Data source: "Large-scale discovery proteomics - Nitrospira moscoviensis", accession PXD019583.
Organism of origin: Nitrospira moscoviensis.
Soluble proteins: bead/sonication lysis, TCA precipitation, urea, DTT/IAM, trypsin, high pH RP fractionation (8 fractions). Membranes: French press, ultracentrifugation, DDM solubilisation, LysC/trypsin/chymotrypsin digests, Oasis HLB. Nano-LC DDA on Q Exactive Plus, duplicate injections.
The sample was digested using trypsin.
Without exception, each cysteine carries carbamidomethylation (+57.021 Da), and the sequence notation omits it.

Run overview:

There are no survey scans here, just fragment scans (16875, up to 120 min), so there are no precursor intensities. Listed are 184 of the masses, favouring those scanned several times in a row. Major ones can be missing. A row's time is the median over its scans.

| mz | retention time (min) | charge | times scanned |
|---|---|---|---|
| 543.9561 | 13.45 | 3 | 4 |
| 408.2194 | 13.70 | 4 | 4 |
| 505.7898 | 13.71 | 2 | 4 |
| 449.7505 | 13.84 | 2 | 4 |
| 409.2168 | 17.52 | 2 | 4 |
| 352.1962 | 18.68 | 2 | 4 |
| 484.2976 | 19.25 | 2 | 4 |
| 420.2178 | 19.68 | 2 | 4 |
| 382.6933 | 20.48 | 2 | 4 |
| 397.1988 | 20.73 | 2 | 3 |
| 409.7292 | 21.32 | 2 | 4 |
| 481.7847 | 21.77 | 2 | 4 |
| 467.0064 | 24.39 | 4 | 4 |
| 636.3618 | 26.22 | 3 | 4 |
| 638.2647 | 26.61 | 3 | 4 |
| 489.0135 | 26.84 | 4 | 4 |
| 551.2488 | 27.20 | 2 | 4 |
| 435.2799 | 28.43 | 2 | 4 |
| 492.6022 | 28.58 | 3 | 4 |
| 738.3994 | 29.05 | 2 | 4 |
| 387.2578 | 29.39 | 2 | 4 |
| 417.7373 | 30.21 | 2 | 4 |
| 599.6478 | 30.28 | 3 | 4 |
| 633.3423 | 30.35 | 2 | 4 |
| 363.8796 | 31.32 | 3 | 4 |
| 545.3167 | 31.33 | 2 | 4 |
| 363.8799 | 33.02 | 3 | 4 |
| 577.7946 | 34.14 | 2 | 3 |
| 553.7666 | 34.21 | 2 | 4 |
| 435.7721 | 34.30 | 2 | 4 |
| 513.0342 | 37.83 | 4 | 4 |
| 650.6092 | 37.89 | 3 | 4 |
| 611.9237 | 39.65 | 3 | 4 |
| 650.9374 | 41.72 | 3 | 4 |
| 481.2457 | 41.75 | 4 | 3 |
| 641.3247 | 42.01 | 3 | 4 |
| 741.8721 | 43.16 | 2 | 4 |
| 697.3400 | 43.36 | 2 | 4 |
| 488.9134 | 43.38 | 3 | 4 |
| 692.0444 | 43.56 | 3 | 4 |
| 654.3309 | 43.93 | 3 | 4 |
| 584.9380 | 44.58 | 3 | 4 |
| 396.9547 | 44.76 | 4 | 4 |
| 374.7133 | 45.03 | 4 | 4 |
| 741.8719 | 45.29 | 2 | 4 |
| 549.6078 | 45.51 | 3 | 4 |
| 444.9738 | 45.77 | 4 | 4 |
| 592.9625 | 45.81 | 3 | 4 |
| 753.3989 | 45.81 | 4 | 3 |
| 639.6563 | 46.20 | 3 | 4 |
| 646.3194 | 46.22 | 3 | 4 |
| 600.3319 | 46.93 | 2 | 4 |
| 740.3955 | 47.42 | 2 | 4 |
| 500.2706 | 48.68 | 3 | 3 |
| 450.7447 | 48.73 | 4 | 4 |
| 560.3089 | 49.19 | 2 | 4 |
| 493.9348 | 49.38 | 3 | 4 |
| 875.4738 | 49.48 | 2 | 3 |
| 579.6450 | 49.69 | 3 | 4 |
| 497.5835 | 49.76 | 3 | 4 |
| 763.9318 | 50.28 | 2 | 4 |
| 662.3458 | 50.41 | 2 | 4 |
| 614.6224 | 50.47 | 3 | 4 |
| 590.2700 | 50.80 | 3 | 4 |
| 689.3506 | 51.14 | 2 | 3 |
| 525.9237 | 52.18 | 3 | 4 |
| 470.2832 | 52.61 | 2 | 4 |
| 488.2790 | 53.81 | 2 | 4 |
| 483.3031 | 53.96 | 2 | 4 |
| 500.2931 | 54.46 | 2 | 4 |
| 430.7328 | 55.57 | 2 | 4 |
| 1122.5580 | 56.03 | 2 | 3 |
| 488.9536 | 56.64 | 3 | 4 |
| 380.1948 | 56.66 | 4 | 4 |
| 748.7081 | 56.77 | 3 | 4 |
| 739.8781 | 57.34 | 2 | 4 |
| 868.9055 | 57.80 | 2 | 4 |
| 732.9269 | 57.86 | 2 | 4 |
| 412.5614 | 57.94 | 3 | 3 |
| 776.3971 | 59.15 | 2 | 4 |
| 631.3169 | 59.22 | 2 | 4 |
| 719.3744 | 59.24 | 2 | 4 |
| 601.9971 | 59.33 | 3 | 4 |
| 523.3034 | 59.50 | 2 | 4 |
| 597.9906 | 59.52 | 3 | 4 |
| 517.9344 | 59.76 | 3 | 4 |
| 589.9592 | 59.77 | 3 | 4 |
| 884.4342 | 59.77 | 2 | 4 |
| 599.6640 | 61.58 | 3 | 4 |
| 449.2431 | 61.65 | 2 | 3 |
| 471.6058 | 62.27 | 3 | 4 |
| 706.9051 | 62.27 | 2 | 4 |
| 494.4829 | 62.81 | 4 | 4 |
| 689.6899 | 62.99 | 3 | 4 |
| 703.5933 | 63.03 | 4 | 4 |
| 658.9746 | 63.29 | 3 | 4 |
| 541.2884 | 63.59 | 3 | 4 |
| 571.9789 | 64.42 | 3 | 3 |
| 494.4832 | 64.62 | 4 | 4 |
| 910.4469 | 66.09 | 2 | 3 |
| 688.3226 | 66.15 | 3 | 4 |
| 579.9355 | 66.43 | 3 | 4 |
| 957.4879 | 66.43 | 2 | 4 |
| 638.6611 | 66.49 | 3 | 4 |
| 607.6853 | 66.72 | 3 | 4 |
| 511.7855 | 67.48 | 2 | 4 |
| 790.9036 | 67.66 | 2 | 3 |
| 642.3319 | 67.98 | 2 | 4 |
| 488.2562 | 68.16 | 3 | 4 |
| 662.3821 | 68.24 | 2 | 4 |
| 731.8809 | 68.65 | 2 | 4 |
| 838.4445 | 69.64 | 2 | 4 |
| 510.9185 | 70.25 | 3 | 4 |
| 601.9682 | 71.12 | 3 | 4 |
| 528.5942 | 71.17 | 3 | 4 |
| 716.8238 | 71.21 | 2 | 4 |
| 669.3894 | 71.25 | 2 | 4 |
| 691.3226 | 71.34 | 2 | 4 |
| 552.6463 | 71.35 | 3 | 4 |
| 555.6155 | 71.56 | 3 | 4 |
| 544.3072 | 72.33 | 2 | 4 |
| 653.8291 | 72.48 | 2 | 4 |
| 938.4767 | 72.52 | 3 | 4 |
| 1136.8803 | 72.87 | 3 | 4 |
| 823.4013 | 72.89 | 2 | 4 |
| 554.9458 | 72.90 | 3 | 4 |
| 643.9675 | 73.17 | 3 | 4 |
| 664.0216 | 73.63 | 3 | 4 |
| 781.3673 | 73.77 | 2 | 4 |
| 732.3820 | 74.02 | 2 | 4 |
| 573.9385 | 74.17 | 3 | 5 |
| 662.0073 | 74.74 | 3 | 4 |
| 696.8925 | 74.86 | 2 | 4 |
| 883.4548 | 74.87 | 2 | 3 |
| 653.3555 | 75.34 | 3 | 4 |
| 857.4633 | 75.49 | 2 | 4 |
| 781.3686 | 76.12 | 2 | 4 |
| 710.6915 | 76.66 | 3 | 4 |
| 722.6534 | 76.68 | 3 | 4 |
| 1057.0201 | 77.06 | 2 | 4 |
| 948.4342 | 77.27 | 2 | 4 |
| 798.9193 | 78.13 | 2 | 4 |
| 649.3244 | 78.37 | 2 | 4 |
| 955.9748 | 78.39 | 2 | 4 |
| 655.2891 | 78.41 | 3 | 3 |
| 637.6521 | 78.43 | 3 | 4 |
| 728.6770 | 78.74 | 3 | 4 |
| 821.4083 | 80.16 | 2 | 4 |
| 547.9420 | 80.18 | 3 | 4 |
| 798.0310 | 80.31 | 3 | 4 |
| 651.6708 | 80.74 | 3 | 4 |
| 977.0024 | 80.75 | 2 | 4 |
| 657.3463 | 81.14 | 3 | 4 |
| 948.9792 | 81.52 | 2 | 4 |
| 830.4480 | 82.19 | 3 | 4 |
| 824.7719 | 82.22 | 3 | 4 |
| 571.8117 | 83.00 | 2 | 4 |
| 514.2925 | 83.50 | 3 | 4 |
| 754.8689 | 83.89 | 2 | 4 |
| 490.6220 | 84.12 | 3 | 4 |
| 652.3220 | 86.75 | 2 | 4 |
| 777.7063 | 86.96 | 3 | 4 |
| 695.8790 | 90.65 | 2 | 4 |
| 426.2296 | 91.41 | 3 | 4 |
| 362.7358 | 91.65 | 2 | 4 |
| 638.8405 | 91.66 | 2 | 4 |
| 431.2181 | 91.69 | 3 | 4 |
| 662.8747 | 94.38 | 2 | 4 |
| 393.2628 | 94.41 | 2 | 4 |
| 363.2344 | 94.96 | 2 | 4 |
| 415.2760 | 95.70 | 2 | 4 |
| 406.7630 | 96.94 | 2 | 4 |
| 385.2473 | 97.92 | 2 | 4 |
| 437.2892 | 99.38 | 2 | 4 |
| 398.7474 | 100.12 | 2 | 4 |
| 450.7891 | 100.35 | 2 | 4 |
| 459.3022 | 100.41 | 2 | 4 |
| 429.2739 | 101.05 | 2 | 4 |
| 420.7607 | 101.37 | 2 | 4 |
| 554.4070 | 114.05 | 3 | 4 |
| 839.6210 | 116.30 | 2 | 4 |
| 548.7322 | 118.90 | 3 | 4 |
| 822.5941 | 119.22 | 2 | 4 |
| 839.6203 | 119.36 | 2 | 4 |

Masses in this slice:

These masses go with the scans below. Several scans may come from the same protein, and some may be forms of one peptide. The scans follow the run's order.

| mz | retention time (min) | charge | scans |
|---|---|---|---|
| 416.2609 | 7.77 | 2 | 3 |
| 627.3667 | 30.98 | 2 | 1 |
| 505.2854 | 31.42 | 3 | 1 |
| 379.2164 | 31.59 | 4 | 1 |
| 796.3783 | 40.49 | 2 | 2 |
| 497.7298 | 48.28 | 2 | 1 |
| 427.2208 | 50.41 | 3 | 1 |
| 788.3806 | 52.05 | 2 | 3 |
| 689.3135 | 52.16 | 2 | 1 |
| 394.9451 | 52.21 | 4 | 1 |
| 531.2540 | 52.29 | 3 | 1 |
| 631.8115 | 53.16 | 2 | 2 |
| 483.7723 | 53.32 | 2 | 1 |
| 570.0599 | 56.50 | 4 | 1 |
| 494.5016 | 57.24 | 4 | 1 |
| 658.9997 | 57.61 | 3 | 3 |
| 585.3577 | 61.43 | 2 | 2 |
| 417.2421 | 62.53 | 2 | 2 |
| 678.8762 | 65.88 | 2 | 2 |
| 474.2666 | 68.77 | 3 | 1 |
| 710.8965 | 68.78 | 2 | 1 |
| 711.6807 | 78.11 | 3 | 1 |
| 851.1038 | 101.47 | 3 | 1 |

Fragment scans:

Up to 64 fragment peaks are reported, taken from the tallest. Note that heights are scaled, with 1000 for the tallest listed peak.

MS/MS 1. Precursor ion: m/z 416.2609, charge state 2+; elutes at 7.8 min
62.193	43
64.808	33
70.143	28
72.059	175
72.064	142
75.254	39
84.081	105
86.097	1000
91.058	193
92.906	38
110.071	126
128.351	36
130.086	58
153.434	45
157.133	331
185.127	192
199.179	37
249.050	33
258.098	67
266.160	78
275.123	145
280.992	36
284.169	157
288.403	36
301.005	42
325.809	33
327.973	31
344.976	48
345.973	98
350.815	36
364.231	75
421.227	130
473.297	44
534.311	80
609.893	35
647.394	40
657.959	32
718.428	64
Suggested sequence: LALIHHK
Chance of being right: 0.99
From: Methylaspartate mutase (NITMOv2_3302, A0A0K2GFF6)
Fragment annotation: y2+ = 284.169, y3+ = 421.227, y4+ = 534.311, y5+ = 647.394, y6+ = 718.428, b2+ = 185.127, y1-NH3+ = 130.086, y2-H2O+ = 266.160, a2+ = 157.133, internal-HH = 275.123, internal-LIH = 364.231, imm K-NH3 = 84.081, imm L/I = 86.097, imm H = 110.071

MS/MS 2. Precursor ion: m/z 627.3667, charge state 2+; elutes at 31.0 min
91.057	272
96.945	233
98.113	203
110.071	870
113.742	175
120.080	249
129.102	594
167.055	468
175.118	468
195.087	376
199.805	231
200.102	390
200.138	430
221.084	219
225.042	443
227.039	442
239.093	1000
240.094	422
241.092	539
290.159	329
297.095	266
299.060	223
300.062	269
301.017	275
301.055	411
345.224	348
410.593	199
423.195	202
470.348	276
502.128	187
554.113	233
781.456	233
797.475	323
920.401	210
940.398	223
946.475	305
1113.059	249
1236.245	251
Suggested sequence: AQTRPLIEGIR
Chance of being right: 0.90
From: Probable cytosol aminopeptidase (pepA, A0A0K2G6Y2)
Fragment annotation: y1+ = 175.118, y3+ = 345.224, y7+ = 797.475, b2+ = 200.102

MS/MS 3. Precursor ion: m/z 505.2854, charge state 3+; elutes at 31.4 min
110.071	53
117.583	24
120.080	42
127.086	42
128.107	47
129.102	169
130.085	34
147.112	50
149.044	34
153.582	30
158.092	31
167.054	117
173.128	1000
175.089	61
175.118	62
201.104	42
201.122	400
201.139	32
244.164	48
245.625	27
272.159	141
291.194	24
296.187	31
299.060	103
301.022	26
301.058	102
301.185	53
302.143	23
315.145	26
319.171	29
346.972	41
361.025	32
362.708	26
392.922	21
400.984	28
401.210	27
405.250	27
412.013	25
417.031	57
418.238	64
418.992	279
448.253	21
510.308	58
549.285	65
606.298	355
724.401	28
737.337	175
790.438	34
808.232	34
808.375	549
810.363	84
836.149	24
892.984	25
Suggested sequence: RPQKVDLQTFGPK
Chance of being right: 0.90
From: Peptidyl-prolyl cis-trans isomerase (fkpA, A0A0K2GB55)
Fragment annotation: y1+ = 147.112, y2+ = 244.164, y3+ = 301.185, y4+ = 448.253, y7+ = 790.438, b4+ = 510.308, b6+ = 724.401, b6++ = 362.708, y1-H2O+ = 129.102, y1-NH3+ = 130.085, b5-H2O++ = 296.187, imm F = 120.080
Likely co-fragmented peptide: TVAMGMVGSR (2+), giving y1+ = 175.118, b2+ = 201.122, b3+ = 272.159, y3+ = 319.171, y4+ = 418.238, y6+ = 606.298, y7+ = 737.337, y8+ = 808.375

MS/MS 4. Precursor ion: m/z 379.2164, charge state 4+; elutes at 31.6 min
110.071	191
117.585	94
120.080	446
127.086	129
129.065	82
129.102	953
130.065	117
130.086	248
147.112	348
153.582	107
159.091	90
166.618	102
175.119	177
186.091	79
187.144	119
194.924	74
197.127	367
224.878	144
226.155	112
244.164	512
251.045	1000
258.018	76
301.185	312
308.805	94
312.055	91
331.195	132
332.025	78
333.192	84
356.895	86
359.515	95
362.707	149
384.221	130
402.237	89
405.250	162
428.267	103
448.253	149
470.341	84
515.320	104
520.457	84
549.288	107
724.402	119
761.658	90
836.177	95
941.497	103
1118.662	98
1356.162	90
The same neutral mass as scan 3, in a different charge state and at about the same time. The peaks in common include that scan's b6+, b6++, y1+, y2+, y3+ and y4+.
Suggested sequence: RPQKVDLQTFGPK
Chance of being right: 0.90
From: Peptidyl-prolyl cis-trans isomerase (fkpA, A0A0K2GB55)
Fragment annotation: y1+ = 147.112, y2+ = 244.164, y3+ = 301.185, y4+ = 448.253, b6+ = 724.402, b6++ = 362.707, y1-H2O+ = 129.102, y1-NH3+ = 130.086, y2-H2O+ = 226.155, imm F = 120.080

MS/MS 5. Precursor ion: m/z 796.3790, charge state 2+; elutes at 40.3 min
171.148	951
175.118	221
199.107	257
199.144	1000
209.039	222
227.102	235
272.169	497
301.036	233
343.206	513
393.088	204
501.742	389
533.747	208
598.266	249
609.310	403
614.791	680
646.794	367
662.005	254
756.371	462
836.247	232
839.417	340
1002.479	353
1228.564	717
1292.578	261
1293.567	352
Suggested sequence: VVTPEYM(+15.99)FHEAPR
Chance of being right: 0.99
From: Pyruvate:ferredoxin oxidoreductase alpha subunit (forA, A0A0K2G835)
Fragment annotation: y1+ = 175.118, y2+ = 272.169, y3+ = 343.206, y5+ = 609.310, y6+ = 756.371, y8++ = 533.747, y9++ = 598.266, y10+ = 1292.578, y10++ = 646.794, b2+ = 199.144, y7-CH4SO+ = 839.417, y8-CH4SO+ = 1002.479, y8-CH4SO++ = 501.742, y10-CH4SO++ = 614.791, a2+ = 171.148, internal-TP = 199.107, internal-PE = 227.102

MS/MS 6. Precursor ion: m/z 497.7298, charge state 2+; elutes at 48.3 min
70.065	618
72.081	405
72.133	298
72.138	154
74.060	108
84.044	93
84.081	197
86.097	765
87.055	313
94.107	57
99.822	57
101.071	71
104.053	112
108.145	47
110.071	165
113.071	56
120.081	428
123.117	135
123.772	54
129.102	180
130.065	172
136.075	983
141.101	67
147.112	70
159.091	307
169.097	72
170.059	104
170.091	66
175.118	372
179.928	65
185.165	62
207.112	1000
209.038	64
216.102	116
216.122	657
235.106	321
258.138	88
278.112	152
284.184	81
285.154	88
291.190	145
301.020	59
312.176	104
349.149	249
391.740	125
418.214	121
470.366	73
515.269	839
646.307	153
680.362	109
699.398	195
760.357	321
Suggested sequence: AYNMPGWR
Chance of being right: 0.99
From: Putative aminotransferase, PLP-dependent (yfdZ, A0A0K2GIQ6)
Fragment annotation: y1+ = 175.118, y3+ = 418.214, y4+ = 515.269, y4++ = 258.138, y5+ = 646.307, y6+ = 760.357, b2+ = 235.106, b3+ = 349.149, a2+ = 207.112, internal-YN = 278.112, imm P = 70.065, imm N = 87.055, imm M = 104.053, imm Y = 136.075, imm W = 159.091

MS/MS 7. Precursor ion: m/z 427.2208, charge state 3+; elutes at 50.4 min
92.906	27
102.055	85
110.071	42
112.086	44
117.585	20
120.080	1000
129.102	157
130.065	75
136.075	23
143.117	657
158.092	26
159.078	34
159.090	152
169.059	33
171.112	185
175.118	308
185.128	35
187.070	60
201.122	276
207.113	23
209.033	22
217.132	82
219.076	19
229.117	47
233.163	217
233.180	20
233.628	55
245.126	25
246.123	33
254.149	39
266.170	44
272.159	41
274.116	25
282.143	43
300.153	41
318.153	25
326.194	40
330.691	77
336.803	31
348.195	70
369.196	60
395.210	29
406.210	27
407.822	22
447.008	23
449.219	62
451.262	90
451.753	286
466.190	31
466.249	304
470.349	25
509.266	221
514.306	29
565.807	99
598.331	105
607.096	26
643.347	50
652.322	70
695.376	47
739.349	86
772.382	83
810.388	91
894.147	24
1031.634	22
Suggested sequence: GLEGIASWPGHR
Chance of being right: 0.99
From: Pyruvate:ferredoxin oxidoreductase alpha subunit (forA, A0A0K2G835)
Fragment annotation: y1+ = 175.118, y3+ = 369.196, y4+ = 466.249, y4++ = 233.628, y5+ = 652.322, y6+ = 739.349, y7+ = 810.388, b2+ = 171.112, b3+ = 300.153, y1-NH3+ = 158.092, y4-NH3+ = 449.219, y5-NH3++ = 318.153, b3-H2O+ = 282.143, a2+ = 143.117, a3+ = 272.159, imm E = 102.055, imm H = 110.071, imm R-NH3 = 112.086, imm W = 159.090

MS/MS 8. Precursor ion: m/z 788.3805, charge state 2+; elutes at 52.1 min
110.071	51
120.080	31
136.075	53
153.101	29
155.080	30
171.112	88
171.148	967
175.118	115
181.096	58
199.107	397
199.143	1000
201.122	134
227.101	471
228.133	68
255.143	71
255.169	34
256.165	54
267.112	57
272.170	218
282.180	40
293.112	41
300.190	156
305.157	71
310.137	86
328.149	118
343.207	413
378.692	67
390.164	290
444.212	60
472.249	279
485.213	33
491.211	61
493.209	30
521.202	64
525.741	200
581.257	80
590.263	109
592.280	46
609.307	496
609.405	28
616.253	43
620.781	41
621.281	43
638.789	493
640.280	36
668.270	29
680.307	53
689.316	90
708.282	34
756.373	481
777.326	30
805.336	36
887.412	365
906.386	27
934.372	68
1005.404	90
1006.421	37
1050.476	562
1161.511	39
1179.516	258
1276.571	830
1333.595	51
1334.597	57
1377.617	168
Against scan 5, the neutral mass is about 16.00 Da lighter. Shared peaks include scan 5's b2+, y1+, y2+, y3+, y5+ and y6+. Shifted by that mass, divided by the ion's charge: that scan's y8++ to 525.741, y9++ to 590.263, y10+ to 1276.571, y10++ to 638.789.
Suggested sequence: VVTPEYMFHEAPR
Chance of being right: 0.99
From: Pyruvate:ferredoxin oxidoreductase alpha subunit (forA, A0A0K2G835)
Fragment annotation: y1+ = 175.118, y2+ = 272.170, y3+ = 343.207, y4+ = 472.249, y5+ = 609.307, y6+ = 756.373, y6++ = 378.692, y7+ = 887.412, y7++ = 444.212, y8+ = 1050.476, y8++ = 525.741, y9+ = 1179.516, y9++ = 590.263, y10+ = 1276.571, y10++ = 638.789, y11+ = 1377.617, y11++ = 689.316, b2+ = 199.143, b3+ = 300.190, y2-NH3+ = 255.143, y5-NH3+ = 592.280, y9-H2O+ = 1161.511, y9-H2O++ = 581.257, y11-H2O++ = 680.307, b3-H2O+ = 282.180, a2+ = 171.148, internal-TP-CO = 171.112, internal-TP-H2O = 181.096, internal-TP = 199.107, internal-VT = 201.122, internal-PE = 227.101, internal-EY = 293.112, internal-TPE-H2O = 310.137, internal-TPE = 328.149, internal-PEY = 390.164, internal-FHEA = 485.213, internal-TPEY = 491.211, internal-PEYM = 521.202, internal-PEYMF = 668.270, imm H = 110.071, imm F = 120.080, imm Y = 136.075

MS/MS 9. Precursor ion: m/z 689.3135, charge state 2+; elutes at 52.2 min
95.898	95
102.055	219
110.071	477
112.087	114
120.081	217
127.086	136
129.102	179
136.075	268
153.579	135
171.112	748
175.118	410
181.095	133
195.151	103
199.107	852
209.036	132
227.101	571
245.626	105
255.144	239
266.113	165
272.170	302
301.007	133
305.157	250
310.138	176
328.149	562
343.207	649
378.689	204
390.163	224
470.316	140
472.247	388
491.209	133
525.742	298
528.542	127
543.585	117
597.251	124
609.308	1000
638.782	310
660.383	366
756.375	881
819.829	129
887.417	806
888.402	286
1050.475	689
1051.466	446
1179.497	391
Against scan 8, this peptide measures about 198.13 Da lighter. Recurring here: that scan's y3+, y4+, y5+, y6+, y6++, y7+, y8+ and y8++.
Suggested sequence: TPEYMFHEAPR
Chance of being right: 0.99
From: Pyruvate:ferredoxin oxidoreductase alpha subunit (forA, A0A0K2G835)
Fragment annotation: y1+ = 175.118, y2+ = 272.170, y3+ = 343.207, y4+ = 472.247, y5+ = 609.308, y5++ = 305.157, y6+ = 756.375, y6++ = 378.689, y7+ = 887.417, y8+ = 1050.475, y8++ = 525.742, b2+ = 199.107, b3+ = 328.149, b4+ = 491.209, y2-NH3+ = 255.144, b2-H2O+ = 181.095, b3-H2O+ = 310.138, a2+ = 171.112, internal-PE = 227.101, internal-PEY = 390.163, imm E = 102.055, imm H = 110.071, imm R-NH3 = 112.087, imm F = 120.081, imm Y = 136.075

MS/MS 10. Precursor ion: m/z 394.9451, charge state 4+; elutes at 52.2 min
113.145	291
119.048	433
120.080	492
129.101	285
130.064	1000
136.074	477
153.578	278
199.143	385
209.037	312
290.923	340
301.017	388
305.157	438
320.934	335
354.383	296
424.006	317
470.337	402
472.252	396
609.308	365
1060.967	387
Suggested sequence: VVTPEYMFHEAPR isolated at M+1
Chance of being right: 0.85
Other contenders: other, probability 0.15
From: Pyruvate:ferredoxin oxidoreductase alpha subunit (forA, A0A0K2G835)
Fragment annotation: y4+ = 472.252, y5+ = 609.308, y5++ = 305.157, b2+ = 199.143, imm F = 120.080, imm Y = 136.074

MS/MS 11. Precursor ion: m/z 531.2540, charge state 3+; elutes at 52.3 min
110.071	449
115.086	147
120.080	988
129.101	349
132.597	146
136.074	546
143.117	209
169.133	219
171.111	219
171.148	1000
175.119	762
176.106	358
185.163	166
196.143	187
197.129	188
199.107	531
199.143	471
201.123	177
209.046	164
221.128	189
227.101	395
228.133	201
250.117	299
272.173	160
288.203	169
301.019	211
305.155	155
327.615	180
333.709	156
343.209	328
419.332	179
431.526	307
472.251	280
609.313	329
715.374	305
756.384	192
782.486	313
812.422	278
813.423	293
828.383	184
The same neutral mass as scan 5, in a different charge state, but 12 min later. Shared peaks include that scan's b2+, y1+, y2+, y3+, y5+ and y6+.
Suggested sequence: VVTPEYM(+15.99)FHEAPR
Chance of being right: 0.99
From: Pyruvate:ferredoxin oxidoreductase alpha subunit (forA, A0A0K2G835)
Fragment annotation: y1+ = 175.119, y2+ = 272.173, y3+ = 343.209, y4+ = 472.251, y5+ = 609.313, y5++ = 305.155, y6+ = 756.384, y10+++ = 431.526, b2+ = 199.143, a2+ = 171.148, internal-TP-CO = 171.111, internal-TP = 199.107, internal-VT = 201.123, internal-PE = 227.101, imm H = 110.071, imm F = 120.080, imm Y = 136.074

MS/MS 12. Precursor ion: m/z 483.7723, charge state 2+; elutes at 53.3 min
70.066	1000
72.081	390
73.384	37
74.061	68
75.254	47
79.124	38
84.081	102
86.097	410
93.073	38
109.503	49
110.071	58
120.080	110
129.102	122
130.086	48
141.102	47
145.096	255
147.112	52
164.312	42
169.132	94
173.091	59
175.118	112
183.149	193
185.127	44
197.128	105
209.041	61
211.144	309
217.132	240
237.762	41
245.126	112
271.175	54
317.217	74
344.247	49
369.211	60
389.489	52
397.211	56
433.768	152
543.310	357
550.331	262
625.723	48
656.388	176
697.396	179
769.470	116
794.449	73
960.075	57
Suggested sequence: TAPFYVLR
Chance of being right: 0.98
From: N-acetylmuramoyl-L-alanine amidase (NITMOv2_3464, A0A0K2GFY4)
Fragment annotation: y1+ = 175.118, y4+ = 550.331, y5+ = 697.396, y6+ = 794.449, b2+ = 173.091, y2-NH3+ = 271.175, a1+ = 74.061, a2+ = 145.096, internal-PF-CO = 217.132, internal-PF = 245.126, imm P = 70.066, imm V = 72.081, imm L/I = 86.097, imm F = 120.080

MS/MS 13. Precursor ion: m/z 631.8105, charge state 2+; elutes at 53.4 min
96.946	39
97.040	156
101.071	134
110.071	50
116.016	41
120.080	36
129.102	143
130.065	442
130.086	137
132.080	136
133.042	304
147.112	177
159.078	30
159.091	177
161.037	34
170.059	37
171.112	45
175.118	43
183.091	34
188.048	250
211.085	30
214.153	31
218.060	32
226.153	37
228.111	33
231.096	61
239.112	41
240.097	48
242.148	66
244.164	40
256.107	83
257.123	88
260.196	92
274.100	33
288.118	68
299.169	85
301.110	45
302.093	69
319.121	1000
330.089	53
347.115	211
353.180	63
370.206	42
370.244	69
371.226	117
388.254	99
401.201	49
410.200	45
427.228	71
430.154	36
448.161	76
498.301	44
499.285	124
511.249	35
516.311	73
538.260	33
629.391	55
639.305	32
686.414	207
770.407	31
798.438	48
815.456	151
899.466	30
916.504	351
Suggested sequence: CWTEGLQQIK
Chance of being right: 0.99
From: Peptidyl-prolyl cis-trans isomerase (fkpA, A0A0K2GB55)
Fragment annotation: y1+ = 147.112, y2+ = 260.196, y3+ = 388.254, y4+ = 516.311, y5+ = 629.391, y6+ = 686.414, y7+ = 815.456, y8+ = 916.504, b2+ = 347.115, b3+ = 448.161, y1-H2O+ = 129.102, y1-NH3+ = 130.086, y3-H2O+ = 370.244, y3-NH3+ = 371.226, y4-H2O+ = 498.301, y4-NH3+ = 499.285, b3-H2O+ = 430.154, a1+ = 133.042, a2+ = 319.121, internal-GL = 171.112, internal-LQ-CO = 214.153, internal-TE = 231.096, internal-LQ = 242.148, internal-QQ = 257.123, internal-TEG = 288.118, internal-GLQ = 299.169, internal-LQQ = 370.206, internal-TEGL = 401.201, internal-GLQQ = 427.228, imm Q = 101.071, imm W = 159.091

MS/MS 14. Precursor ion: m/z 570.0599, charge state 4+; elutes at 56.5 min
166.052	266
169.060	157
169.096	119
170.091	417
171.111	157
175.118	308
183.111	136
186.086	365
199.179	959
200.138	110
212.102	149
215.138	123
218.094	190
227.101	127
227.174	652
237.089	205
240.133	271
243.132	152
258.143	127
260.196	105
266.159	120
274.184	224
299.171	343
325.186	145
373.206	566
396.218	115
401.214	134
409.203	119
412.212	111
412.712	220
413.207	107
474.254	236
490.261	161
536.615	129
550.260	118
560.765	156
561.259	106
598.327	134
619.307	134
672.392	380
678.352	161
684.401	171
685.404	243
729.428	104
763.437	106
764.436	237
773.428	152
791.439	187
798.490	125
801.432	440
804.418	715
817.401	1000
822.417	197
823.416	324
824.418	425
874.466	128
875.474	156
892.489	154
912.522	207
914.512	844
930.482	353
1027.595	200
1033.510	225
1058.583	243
Suggested sequence: IGQVSALPSDLHKIPTESEVR isolated at M+1
Chance of being right: 0.99
From: KOW domain-containing protein (NITMOv2_3301, A0A0K2GFR2)
Fragment annotation: y1+ = 175.118, y2+ = 274.184, y4+ = 490.261, y5+ = 619.307, y7+ = 817.401, y7++ = 409.203, y8+ = 930.482, y9+ = 1058.583, y10++ = 598.327, y14++ = 804.418, y14+++ = 536.615, b2+ = 171.111, b3+ = 299.171, internal-VSA-H2O = 240.133, internal-VSA = 258.143, internal-PSDLH = 550.260, internal-PSDLHK = 678.352

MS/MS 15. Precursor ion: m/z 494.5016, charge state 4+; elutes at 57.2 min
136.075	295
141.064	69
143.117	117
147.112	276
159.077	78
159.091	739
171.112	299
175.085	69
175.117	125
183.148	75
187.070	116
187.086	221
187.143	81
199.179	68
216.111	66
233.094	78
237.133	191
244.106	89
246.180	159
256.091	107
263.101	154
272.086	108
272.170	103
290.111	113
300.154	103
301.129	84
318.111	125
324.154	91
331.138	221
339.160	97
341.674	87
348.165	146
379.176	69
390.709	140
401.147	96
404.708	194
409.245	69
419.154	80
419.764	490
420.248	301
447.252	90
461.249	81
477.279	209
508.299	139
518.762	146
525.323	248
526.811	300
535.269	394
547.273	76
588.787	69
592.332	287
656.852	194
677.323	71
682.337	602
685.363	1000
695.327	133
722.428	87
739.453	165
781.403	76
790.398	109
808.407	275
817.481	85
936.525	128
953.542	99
Suggested sequence: VHYHGTLIDGTVFDSSVK
Chance of being right: 0.99
From: Peptidyl-prolyl cis-trans isomerase (fkpA, A0A0K2GB55)
Fragment annotation: y1+ = 147.112, y2+ = 246.180, y4+ = 420.248, y5+ = 535.269, y6+ = 682.337, y6++ = 341.674, y7+ = 781.403, b2+ = 237.133, b6+ = 695.327, b6++ = 348.165, b7+ = 808.407, b7++ = 404.708, b8++ = 461.249, b9++ = 518.762, b10++ = 547.273, b6-H2O++ = 339.160, b7-H2O+ = 790.398, b11-H2O++ = 588.787, imm Y = 136.075

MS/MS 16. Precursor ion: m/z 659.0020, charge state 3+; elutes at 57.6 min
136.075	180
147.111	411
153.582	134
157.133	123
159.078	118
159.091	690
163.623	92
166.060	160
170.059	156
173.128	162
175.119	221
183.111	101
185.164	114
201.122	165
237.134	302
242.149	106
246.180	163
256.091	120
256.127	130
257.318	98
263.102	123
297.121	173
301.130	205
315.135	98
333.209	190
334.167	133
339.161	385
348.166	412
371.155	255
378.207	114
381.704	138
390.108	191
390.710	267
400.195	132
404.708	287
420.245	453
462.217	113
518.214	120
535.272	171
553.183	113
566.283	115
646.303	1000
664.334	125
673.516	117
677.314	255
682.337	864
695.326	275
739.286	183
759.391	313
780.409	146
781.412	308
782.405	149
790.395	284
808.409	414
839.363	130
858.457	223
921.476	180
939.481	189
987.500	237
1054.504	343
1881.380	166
Same neutral mass as scan 15, in a different charge state and at about the same time. Shared peaks include scan 15's b7+, b7++, y1+, y2+, y4+, y5+, y6+ and y7+.
Suggested sequence: VHYHGTLIDGTVFDSSVK
Chance of being right: 0.99
From: Peptidyl-prolyl cis-trans isomerase (fkpA, A0A0K2GB55)
Fragment annotation: y1+ = 147.111, y2+ = 246.180, y3+ = 333.209, y4+ = 420.245, y5+ = 535.272, y6+ = 682.337, y7+ = 781.412, y9+ = 939.481, y10+ = 1054.504, b2+ = 237.134, b3+ = 400.195, b6+ = 695.326, b6++ = 348.166, b7+ = 808.409, b7++ = 404.708, y6-H2O+ = 664.334, b6-H2O+ = 677.314, b6-H2O++ = 339.161, b7-H2O+ = 790.395, a7+ = 780.409, internal-GT = 159.078, internal-TV-CO = 173.128, internal-TV-H2O = 183.111, internal-TV = 201.122, internal-FD = 263.102, internal-HY = 301.130, imm Y = 136.075

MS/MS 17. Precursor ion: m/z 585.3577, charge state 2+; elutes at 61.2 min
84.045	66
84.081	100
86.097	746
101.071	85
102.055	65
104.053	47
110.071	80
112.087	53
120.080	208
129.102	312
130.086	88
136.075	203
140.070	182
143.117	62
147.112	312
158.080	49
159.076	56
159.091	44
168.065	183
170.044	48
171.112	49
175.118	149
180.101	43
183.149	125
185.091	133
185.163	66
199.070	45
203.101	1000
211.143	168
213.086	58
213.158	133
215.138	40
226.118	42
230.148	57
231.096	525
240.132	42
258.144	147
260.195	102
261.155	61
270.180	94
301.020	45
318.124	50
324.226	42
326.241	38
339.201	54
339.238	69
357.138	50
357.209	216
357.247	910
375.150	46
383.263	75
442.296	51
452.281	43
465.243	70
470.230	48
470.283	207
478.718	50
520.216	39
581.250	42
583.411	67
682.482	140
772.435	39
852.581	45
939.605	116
Suggested sequence: TESGIVIIPLK
Chance of being right: 0.99
From: Peptidyl-prolyl cis-trans isomerase (fkpA, A0A0K2GB55)
Fragment annotation: y1+ = 147.112, y2+ = 260.195, y3+ = 357.247, y5+ = 583.411, y6+ = 682.482, y8+ = 852.581, b2+ = 231.096, b3+ = 318.124, b4+ = 375.150, y1-H2O+ = 129.102, y1-NH3+ = 130.086, y3-H2O+ = 339.238, b2-H2O+ = 213.086, b4-H2O+ = 357.138, a2+ = 203.101, internal-GI-CO = 143.117, internal-GI = 171.112, internal-IP-CO = 183.149, internal-IV-CO = 185.163, internal-IP = 211.143, internal-IV = 213.158, internal-SGI-H2O = 240.132, internal-SGI = 258.144, internal-GIV = 270.180, internal-IIP = 324.226, internal-IVI = 326.241, internal-SGIV = 357.209, internal-GIVI = 383.263, imm E-H2O = 84.045, imm K-NH3 = 84.081, imm L/I = 86.097, imm E = 102.055

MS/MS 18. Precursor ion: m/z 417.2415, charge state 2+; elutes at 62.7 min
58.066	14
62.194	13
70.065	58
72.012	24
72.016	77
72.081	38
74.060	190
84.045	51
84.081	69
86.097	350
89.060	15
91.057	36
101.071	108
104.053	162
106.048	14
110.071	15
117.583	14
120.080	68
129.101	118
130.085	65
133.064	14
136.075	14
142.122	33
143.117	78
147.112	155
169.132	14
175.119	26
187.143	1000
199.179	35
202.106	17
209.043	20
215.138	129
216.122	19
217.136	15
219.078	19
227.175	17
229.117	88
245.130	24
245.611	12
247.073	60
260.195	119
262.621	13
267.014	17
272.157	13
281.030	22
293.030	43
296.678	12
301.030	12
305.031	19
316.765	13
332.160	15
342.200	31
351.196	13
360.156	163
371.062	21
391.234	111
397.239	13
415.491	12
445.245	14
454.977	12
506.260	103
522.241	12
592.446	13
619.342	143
Suggested sequence: TLIDMLK
Chance of being right: 0.99
From: Methylaspartate mutase (NITMOv2_3302, A0A0K2GFF6)
Fragment annotation: y1+ = 147.112, y2+ = 260.195, y3+ = 391.234, y4+ = 506.260, y5+ = 619.342, b2+ = 215.138, y1-H2O+ = 129.101, y1-NH3+ = 130.085, a1+ = 74.060, a2+ = 187.143, internal-LI-CO = 199.179, internal-ML-CO = 217.136, internal-DM-CO = 219.078, internal-LI = 227.175, internal-ID = 229.117, internal-ML = 245.130, internal-DM = 247.073, internal-LID = 342.200, internal-IDM = 360.156, imm K-NH3 = 84.081, imm L/I = 86.097, imm M = 104.053

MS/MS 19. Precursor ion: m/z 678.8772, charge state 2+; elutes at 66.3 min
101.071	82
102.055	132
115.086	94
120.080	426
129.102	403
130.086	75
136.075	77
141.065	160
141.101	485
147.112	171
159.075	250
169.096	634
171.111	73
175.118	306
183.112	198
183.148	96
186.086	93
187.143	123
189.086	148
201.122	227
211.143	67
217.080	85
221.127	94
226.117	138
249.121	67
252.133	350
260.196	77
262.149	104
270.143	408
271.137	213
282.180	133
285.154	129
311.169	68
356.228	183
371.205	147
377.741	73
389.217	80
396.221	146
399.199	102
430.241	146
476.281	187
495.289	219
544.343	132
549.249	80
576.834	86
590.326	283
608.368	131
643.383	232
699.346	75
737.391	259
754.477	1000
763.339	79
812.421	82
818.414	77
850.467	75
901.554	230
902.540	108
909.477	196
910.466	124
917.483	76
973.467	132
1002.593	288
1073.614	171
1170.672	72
Suggested sequence: GEPATFPLGQVIK
Chance of being right: 0.99
From: Peptidyl-prolyl cis-trans isomerase (fkpA, A0A0K2GB55)
Fragment annotation: y1+ = 147.112, y2+ = 260.196, y5+ = 544.343, y7+ = 754.477, y7++ = 377.741, y8+ = 901.554, y9+ = 1002.593, y11+ = 1170.672, y1-H2O+ = 129.102, y1-NH3+ = 130.086, y11-H2O++ = 576.834, a2+ = 159.075, internal-PAT-H2O = 252.133, internal-PAT = 270.143, internal-GQV = 285.154, internal-PLGQ = 396.221, internal-PLGQV = 495.289, imm Q = 101.071, imm E = 102.055, imm F = 120.080

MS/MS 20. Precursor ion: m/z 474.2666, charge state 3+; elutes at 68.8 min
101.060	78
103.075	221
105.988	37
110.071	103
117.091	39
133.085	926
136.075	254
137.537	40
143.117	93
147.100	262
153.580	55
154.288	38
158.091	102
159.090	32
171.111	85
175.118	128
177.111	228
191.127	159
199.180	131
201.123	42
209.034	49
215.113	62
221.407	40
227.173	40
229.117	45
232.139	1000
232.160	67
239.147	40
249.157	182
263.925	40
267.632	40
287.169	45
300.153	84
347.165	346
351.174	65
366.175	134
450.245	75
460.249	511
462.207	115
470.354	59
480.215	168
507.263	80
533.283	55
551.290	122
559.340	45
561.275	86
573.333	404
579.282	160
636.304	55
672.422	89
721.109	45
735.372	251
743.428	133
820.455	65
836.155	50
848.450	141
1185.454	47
Suggested sequence: EVHGGVVGLLLDGR
Chance of being right: 0.99
From: Methylaspartate mutase (NITMOv2_3302, A0A0K2GFF6)
Fragment annotation: y1+ = 175.118, y2+ = 232.139, y3+ = 347.165, y4+ = 460.249, y5+ = 573.333, y5++ = 287.169, y7+ = 743.428, b2+ = 229.117, b3+ = 366.175, b5+ = 480.215, b6+ = 579.282, b8+ = 735.372, b9+ = 848.450, y1-NH3+ = 158.091, y2-NH3+ = 215.113, b5-H2O+ = 462.207, b6-H2O+ = 561.275, a2+ = 201.123, a6+ = 551.290, internal-GL-CO = 143.117, internal-GL = 171.111, internal-LL-CO = 199.180, internal-LL = 227.173, internal-VHGG = 351.174, imm H = 110.071

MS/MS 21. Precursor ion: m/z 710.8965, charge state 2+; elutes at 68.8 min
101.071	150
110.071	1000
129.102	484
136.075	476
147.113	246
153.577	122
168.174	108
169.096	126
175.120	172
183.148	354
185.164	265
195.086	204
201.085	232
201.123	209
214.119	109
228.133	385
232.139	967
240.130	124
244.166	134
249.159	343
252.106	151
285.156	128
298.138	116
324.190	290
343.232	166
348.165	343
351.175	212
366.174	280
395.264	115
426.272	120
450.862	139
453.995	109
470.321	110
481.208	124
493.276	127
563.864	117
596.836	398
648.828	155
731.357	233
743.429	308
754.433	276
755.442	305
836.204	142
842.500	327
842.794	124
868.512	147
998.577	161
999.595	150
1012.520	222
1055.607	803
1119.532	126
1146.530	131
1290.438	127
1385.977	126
The same neutral mass as scan 20, in a different charge state and at about the same time. The peaks in common include that scan's b3+, y1+, y2+ and y7+.
Suggested sequence: EVHGGVVGLLLDGR
Chance of being right: 0.90
From: Methylaspartate mutase (NITMOv2_3302, A0A0K2GFF6)
Fragment annotation: y1+ = 175.120, y2+ = 232.139, y7+ = 743.429, y8+ = 842.500, y10+ = 998.577, y11+ = 1055.607, y12++ = 596.836, b3+ = 366.174, b3-H2O+ = 348.165, a2+ = 201.123, internal-HGG = 252.106, internal-VHGG = 351.175, imm H = 110.071

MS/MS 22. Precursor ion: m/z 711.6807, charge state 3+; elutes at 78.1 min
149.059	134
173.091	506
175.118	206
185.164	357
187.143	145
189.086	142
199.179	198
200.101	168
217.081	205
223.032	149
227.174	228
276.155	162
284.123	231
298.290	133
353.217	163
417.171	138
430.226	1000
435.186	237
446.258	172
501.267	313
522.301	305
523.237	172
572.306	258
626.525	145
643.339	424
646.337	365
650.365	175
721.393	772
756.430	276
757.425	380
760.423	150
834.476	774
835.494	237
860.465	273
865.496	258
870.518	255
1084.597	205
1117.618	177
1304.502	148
Suggested sequence: LLGACDGCPASGLTLAEGIEK isolated at M+1
Chance of being right: 0.90
From: Rieske domain-containing protein (NITMOv2_1647, A0A088N9K0)
Fragment annotation: y2+ = 276.155, y4+ = 446.258, y6+ = 646.337, y8+ = 860.465, b2+ = 227.174, a2+ = 199.179

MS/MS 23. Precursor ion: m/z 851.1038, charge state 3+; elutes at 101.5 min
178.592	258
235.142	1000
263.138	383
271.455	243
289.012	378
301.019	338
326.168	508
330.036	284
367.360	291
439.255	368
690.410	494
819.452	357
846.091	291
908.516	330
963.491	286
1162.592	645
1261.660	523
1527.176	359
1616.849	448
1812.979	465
Suggested sequence: VYGGQSM(+15.99)PVELIVDEVESGLTGKK
Chance of being right: 0.90
From: Pyruvate:ferredoxin oxidoreductase alpha subunit (forA, A0A0K2G835)
Fragment annotation: y7+ = 690.410, y8+ = 819.452, y11+ = 1162.592, y12+ = 1261.660, y15+ = 1616.849, y17+ = 1812.979, b2+ = 263.138, a2+ = 235.142, internal-PVE = 326.168, internal-PVEL = 439.255

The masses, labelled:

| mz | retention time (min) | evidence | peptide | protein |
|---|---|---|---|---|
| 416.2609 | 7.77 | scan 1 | LALIHHK | Methylaspartate mutase (A0A0K2GFF6) |
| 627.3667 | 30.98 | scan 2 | AQTRPLIEGIR | pepA |
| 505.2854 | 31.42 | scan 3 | RPQKVDLQTFGPK | fkpA |
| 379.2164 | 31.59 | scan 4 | RPQKVDLQTFGPK | fkpA |
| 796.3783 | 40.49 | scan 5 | VVTPEYM(+15.99)FHEAPR | forA |
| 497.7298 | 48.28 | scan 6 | AYNMPGWR | yfdZ |
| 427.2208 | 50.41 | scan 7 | GLEGIASWPGHR | forA |
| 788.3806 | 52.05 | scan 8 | VVTPEYMFHEAPR | forA |
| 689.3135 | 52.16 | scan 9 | TPEYMFHEAPR | forA |
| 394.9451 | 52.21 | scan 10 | VVTPEYMFHEAPR isolated at M+1 | forA |
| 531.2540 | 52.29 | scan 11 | VVTPEYM(+15.99)FHEAPR | forA |
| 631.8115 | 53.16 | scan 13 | CWTEGLQQIK | fkpA |
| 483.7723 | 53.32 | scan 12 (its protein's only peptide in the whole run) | TAPFYVLR | N-acetylmuramoyl-L-alanine amidase (A0A0K2GFY4) (rests on one peptide) |
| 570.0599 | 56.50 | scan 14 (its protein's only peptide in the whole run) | IGQVSALPSDLHKIPTESEVR isolated at M+1 | KOW domain-containing protein (A0A0K2GFR2) (rests on one peptide) |
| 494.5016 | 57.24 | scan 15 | VHYHGTLIDGTVFDSSVK | fkpA |
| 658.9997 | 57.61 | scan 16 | VHYHGTLIDGTVFDSSVK | fkpA |
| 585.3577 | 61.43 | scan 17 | TESGIVIIPLK | fkpA |
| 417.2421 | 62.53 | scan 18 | TLIDMLK | Methylaspartate mutase (A0A0K2GFF6) |
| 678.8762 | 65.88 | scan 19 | GEPATFPLGQVIK | fkpA |
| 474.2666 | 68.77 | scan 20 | EVHGGVVGLLLDGR | Methylaspartate mutase (A0A0K2GFF6) |
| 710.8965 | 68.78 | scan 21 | EVHGGVVGLLLDGR | Methylaspartate mutase (A0A0K2GFF6) |
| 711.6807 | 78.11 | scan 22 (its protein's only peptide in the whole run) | LLGACDGCPASGLTLAEGIEK isolated at M+1 | Rieske domain-containing protein (A0A088N9K0) (rests on one peptide) |
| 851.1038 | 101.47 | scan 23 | VYGGQSM(+15.99)PVELIVDEVESGLTGKK | forA |

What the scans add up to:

- Scans 1, 18, 20 and 21: 3 peptides of Methylaspartate mutase (NITMOv2_3302, A0A0K2GFF6). These scans cover residues 389-395, 422-428 and 570-583 of its 615 residues.
- Scans 3, 4, 13, 15, 16, 17 and 19: 5 peptides of Peptidyl-prolyl cis-trans isomerase (fkpA, A0A0K2GB55). These scans cover residues 69-81, 117-127, 142-159 and 161-183 of its 226 residues.
- Scans 5, 7, 8, 9, 10, 11 and 23: 4 peptides of Pyruvate:ferredoxin oxidoreductase alpha subunit (forA, A0A0K2G835). These scans cover residues 38-50, 135-146 and 395-418 of its 444 residues.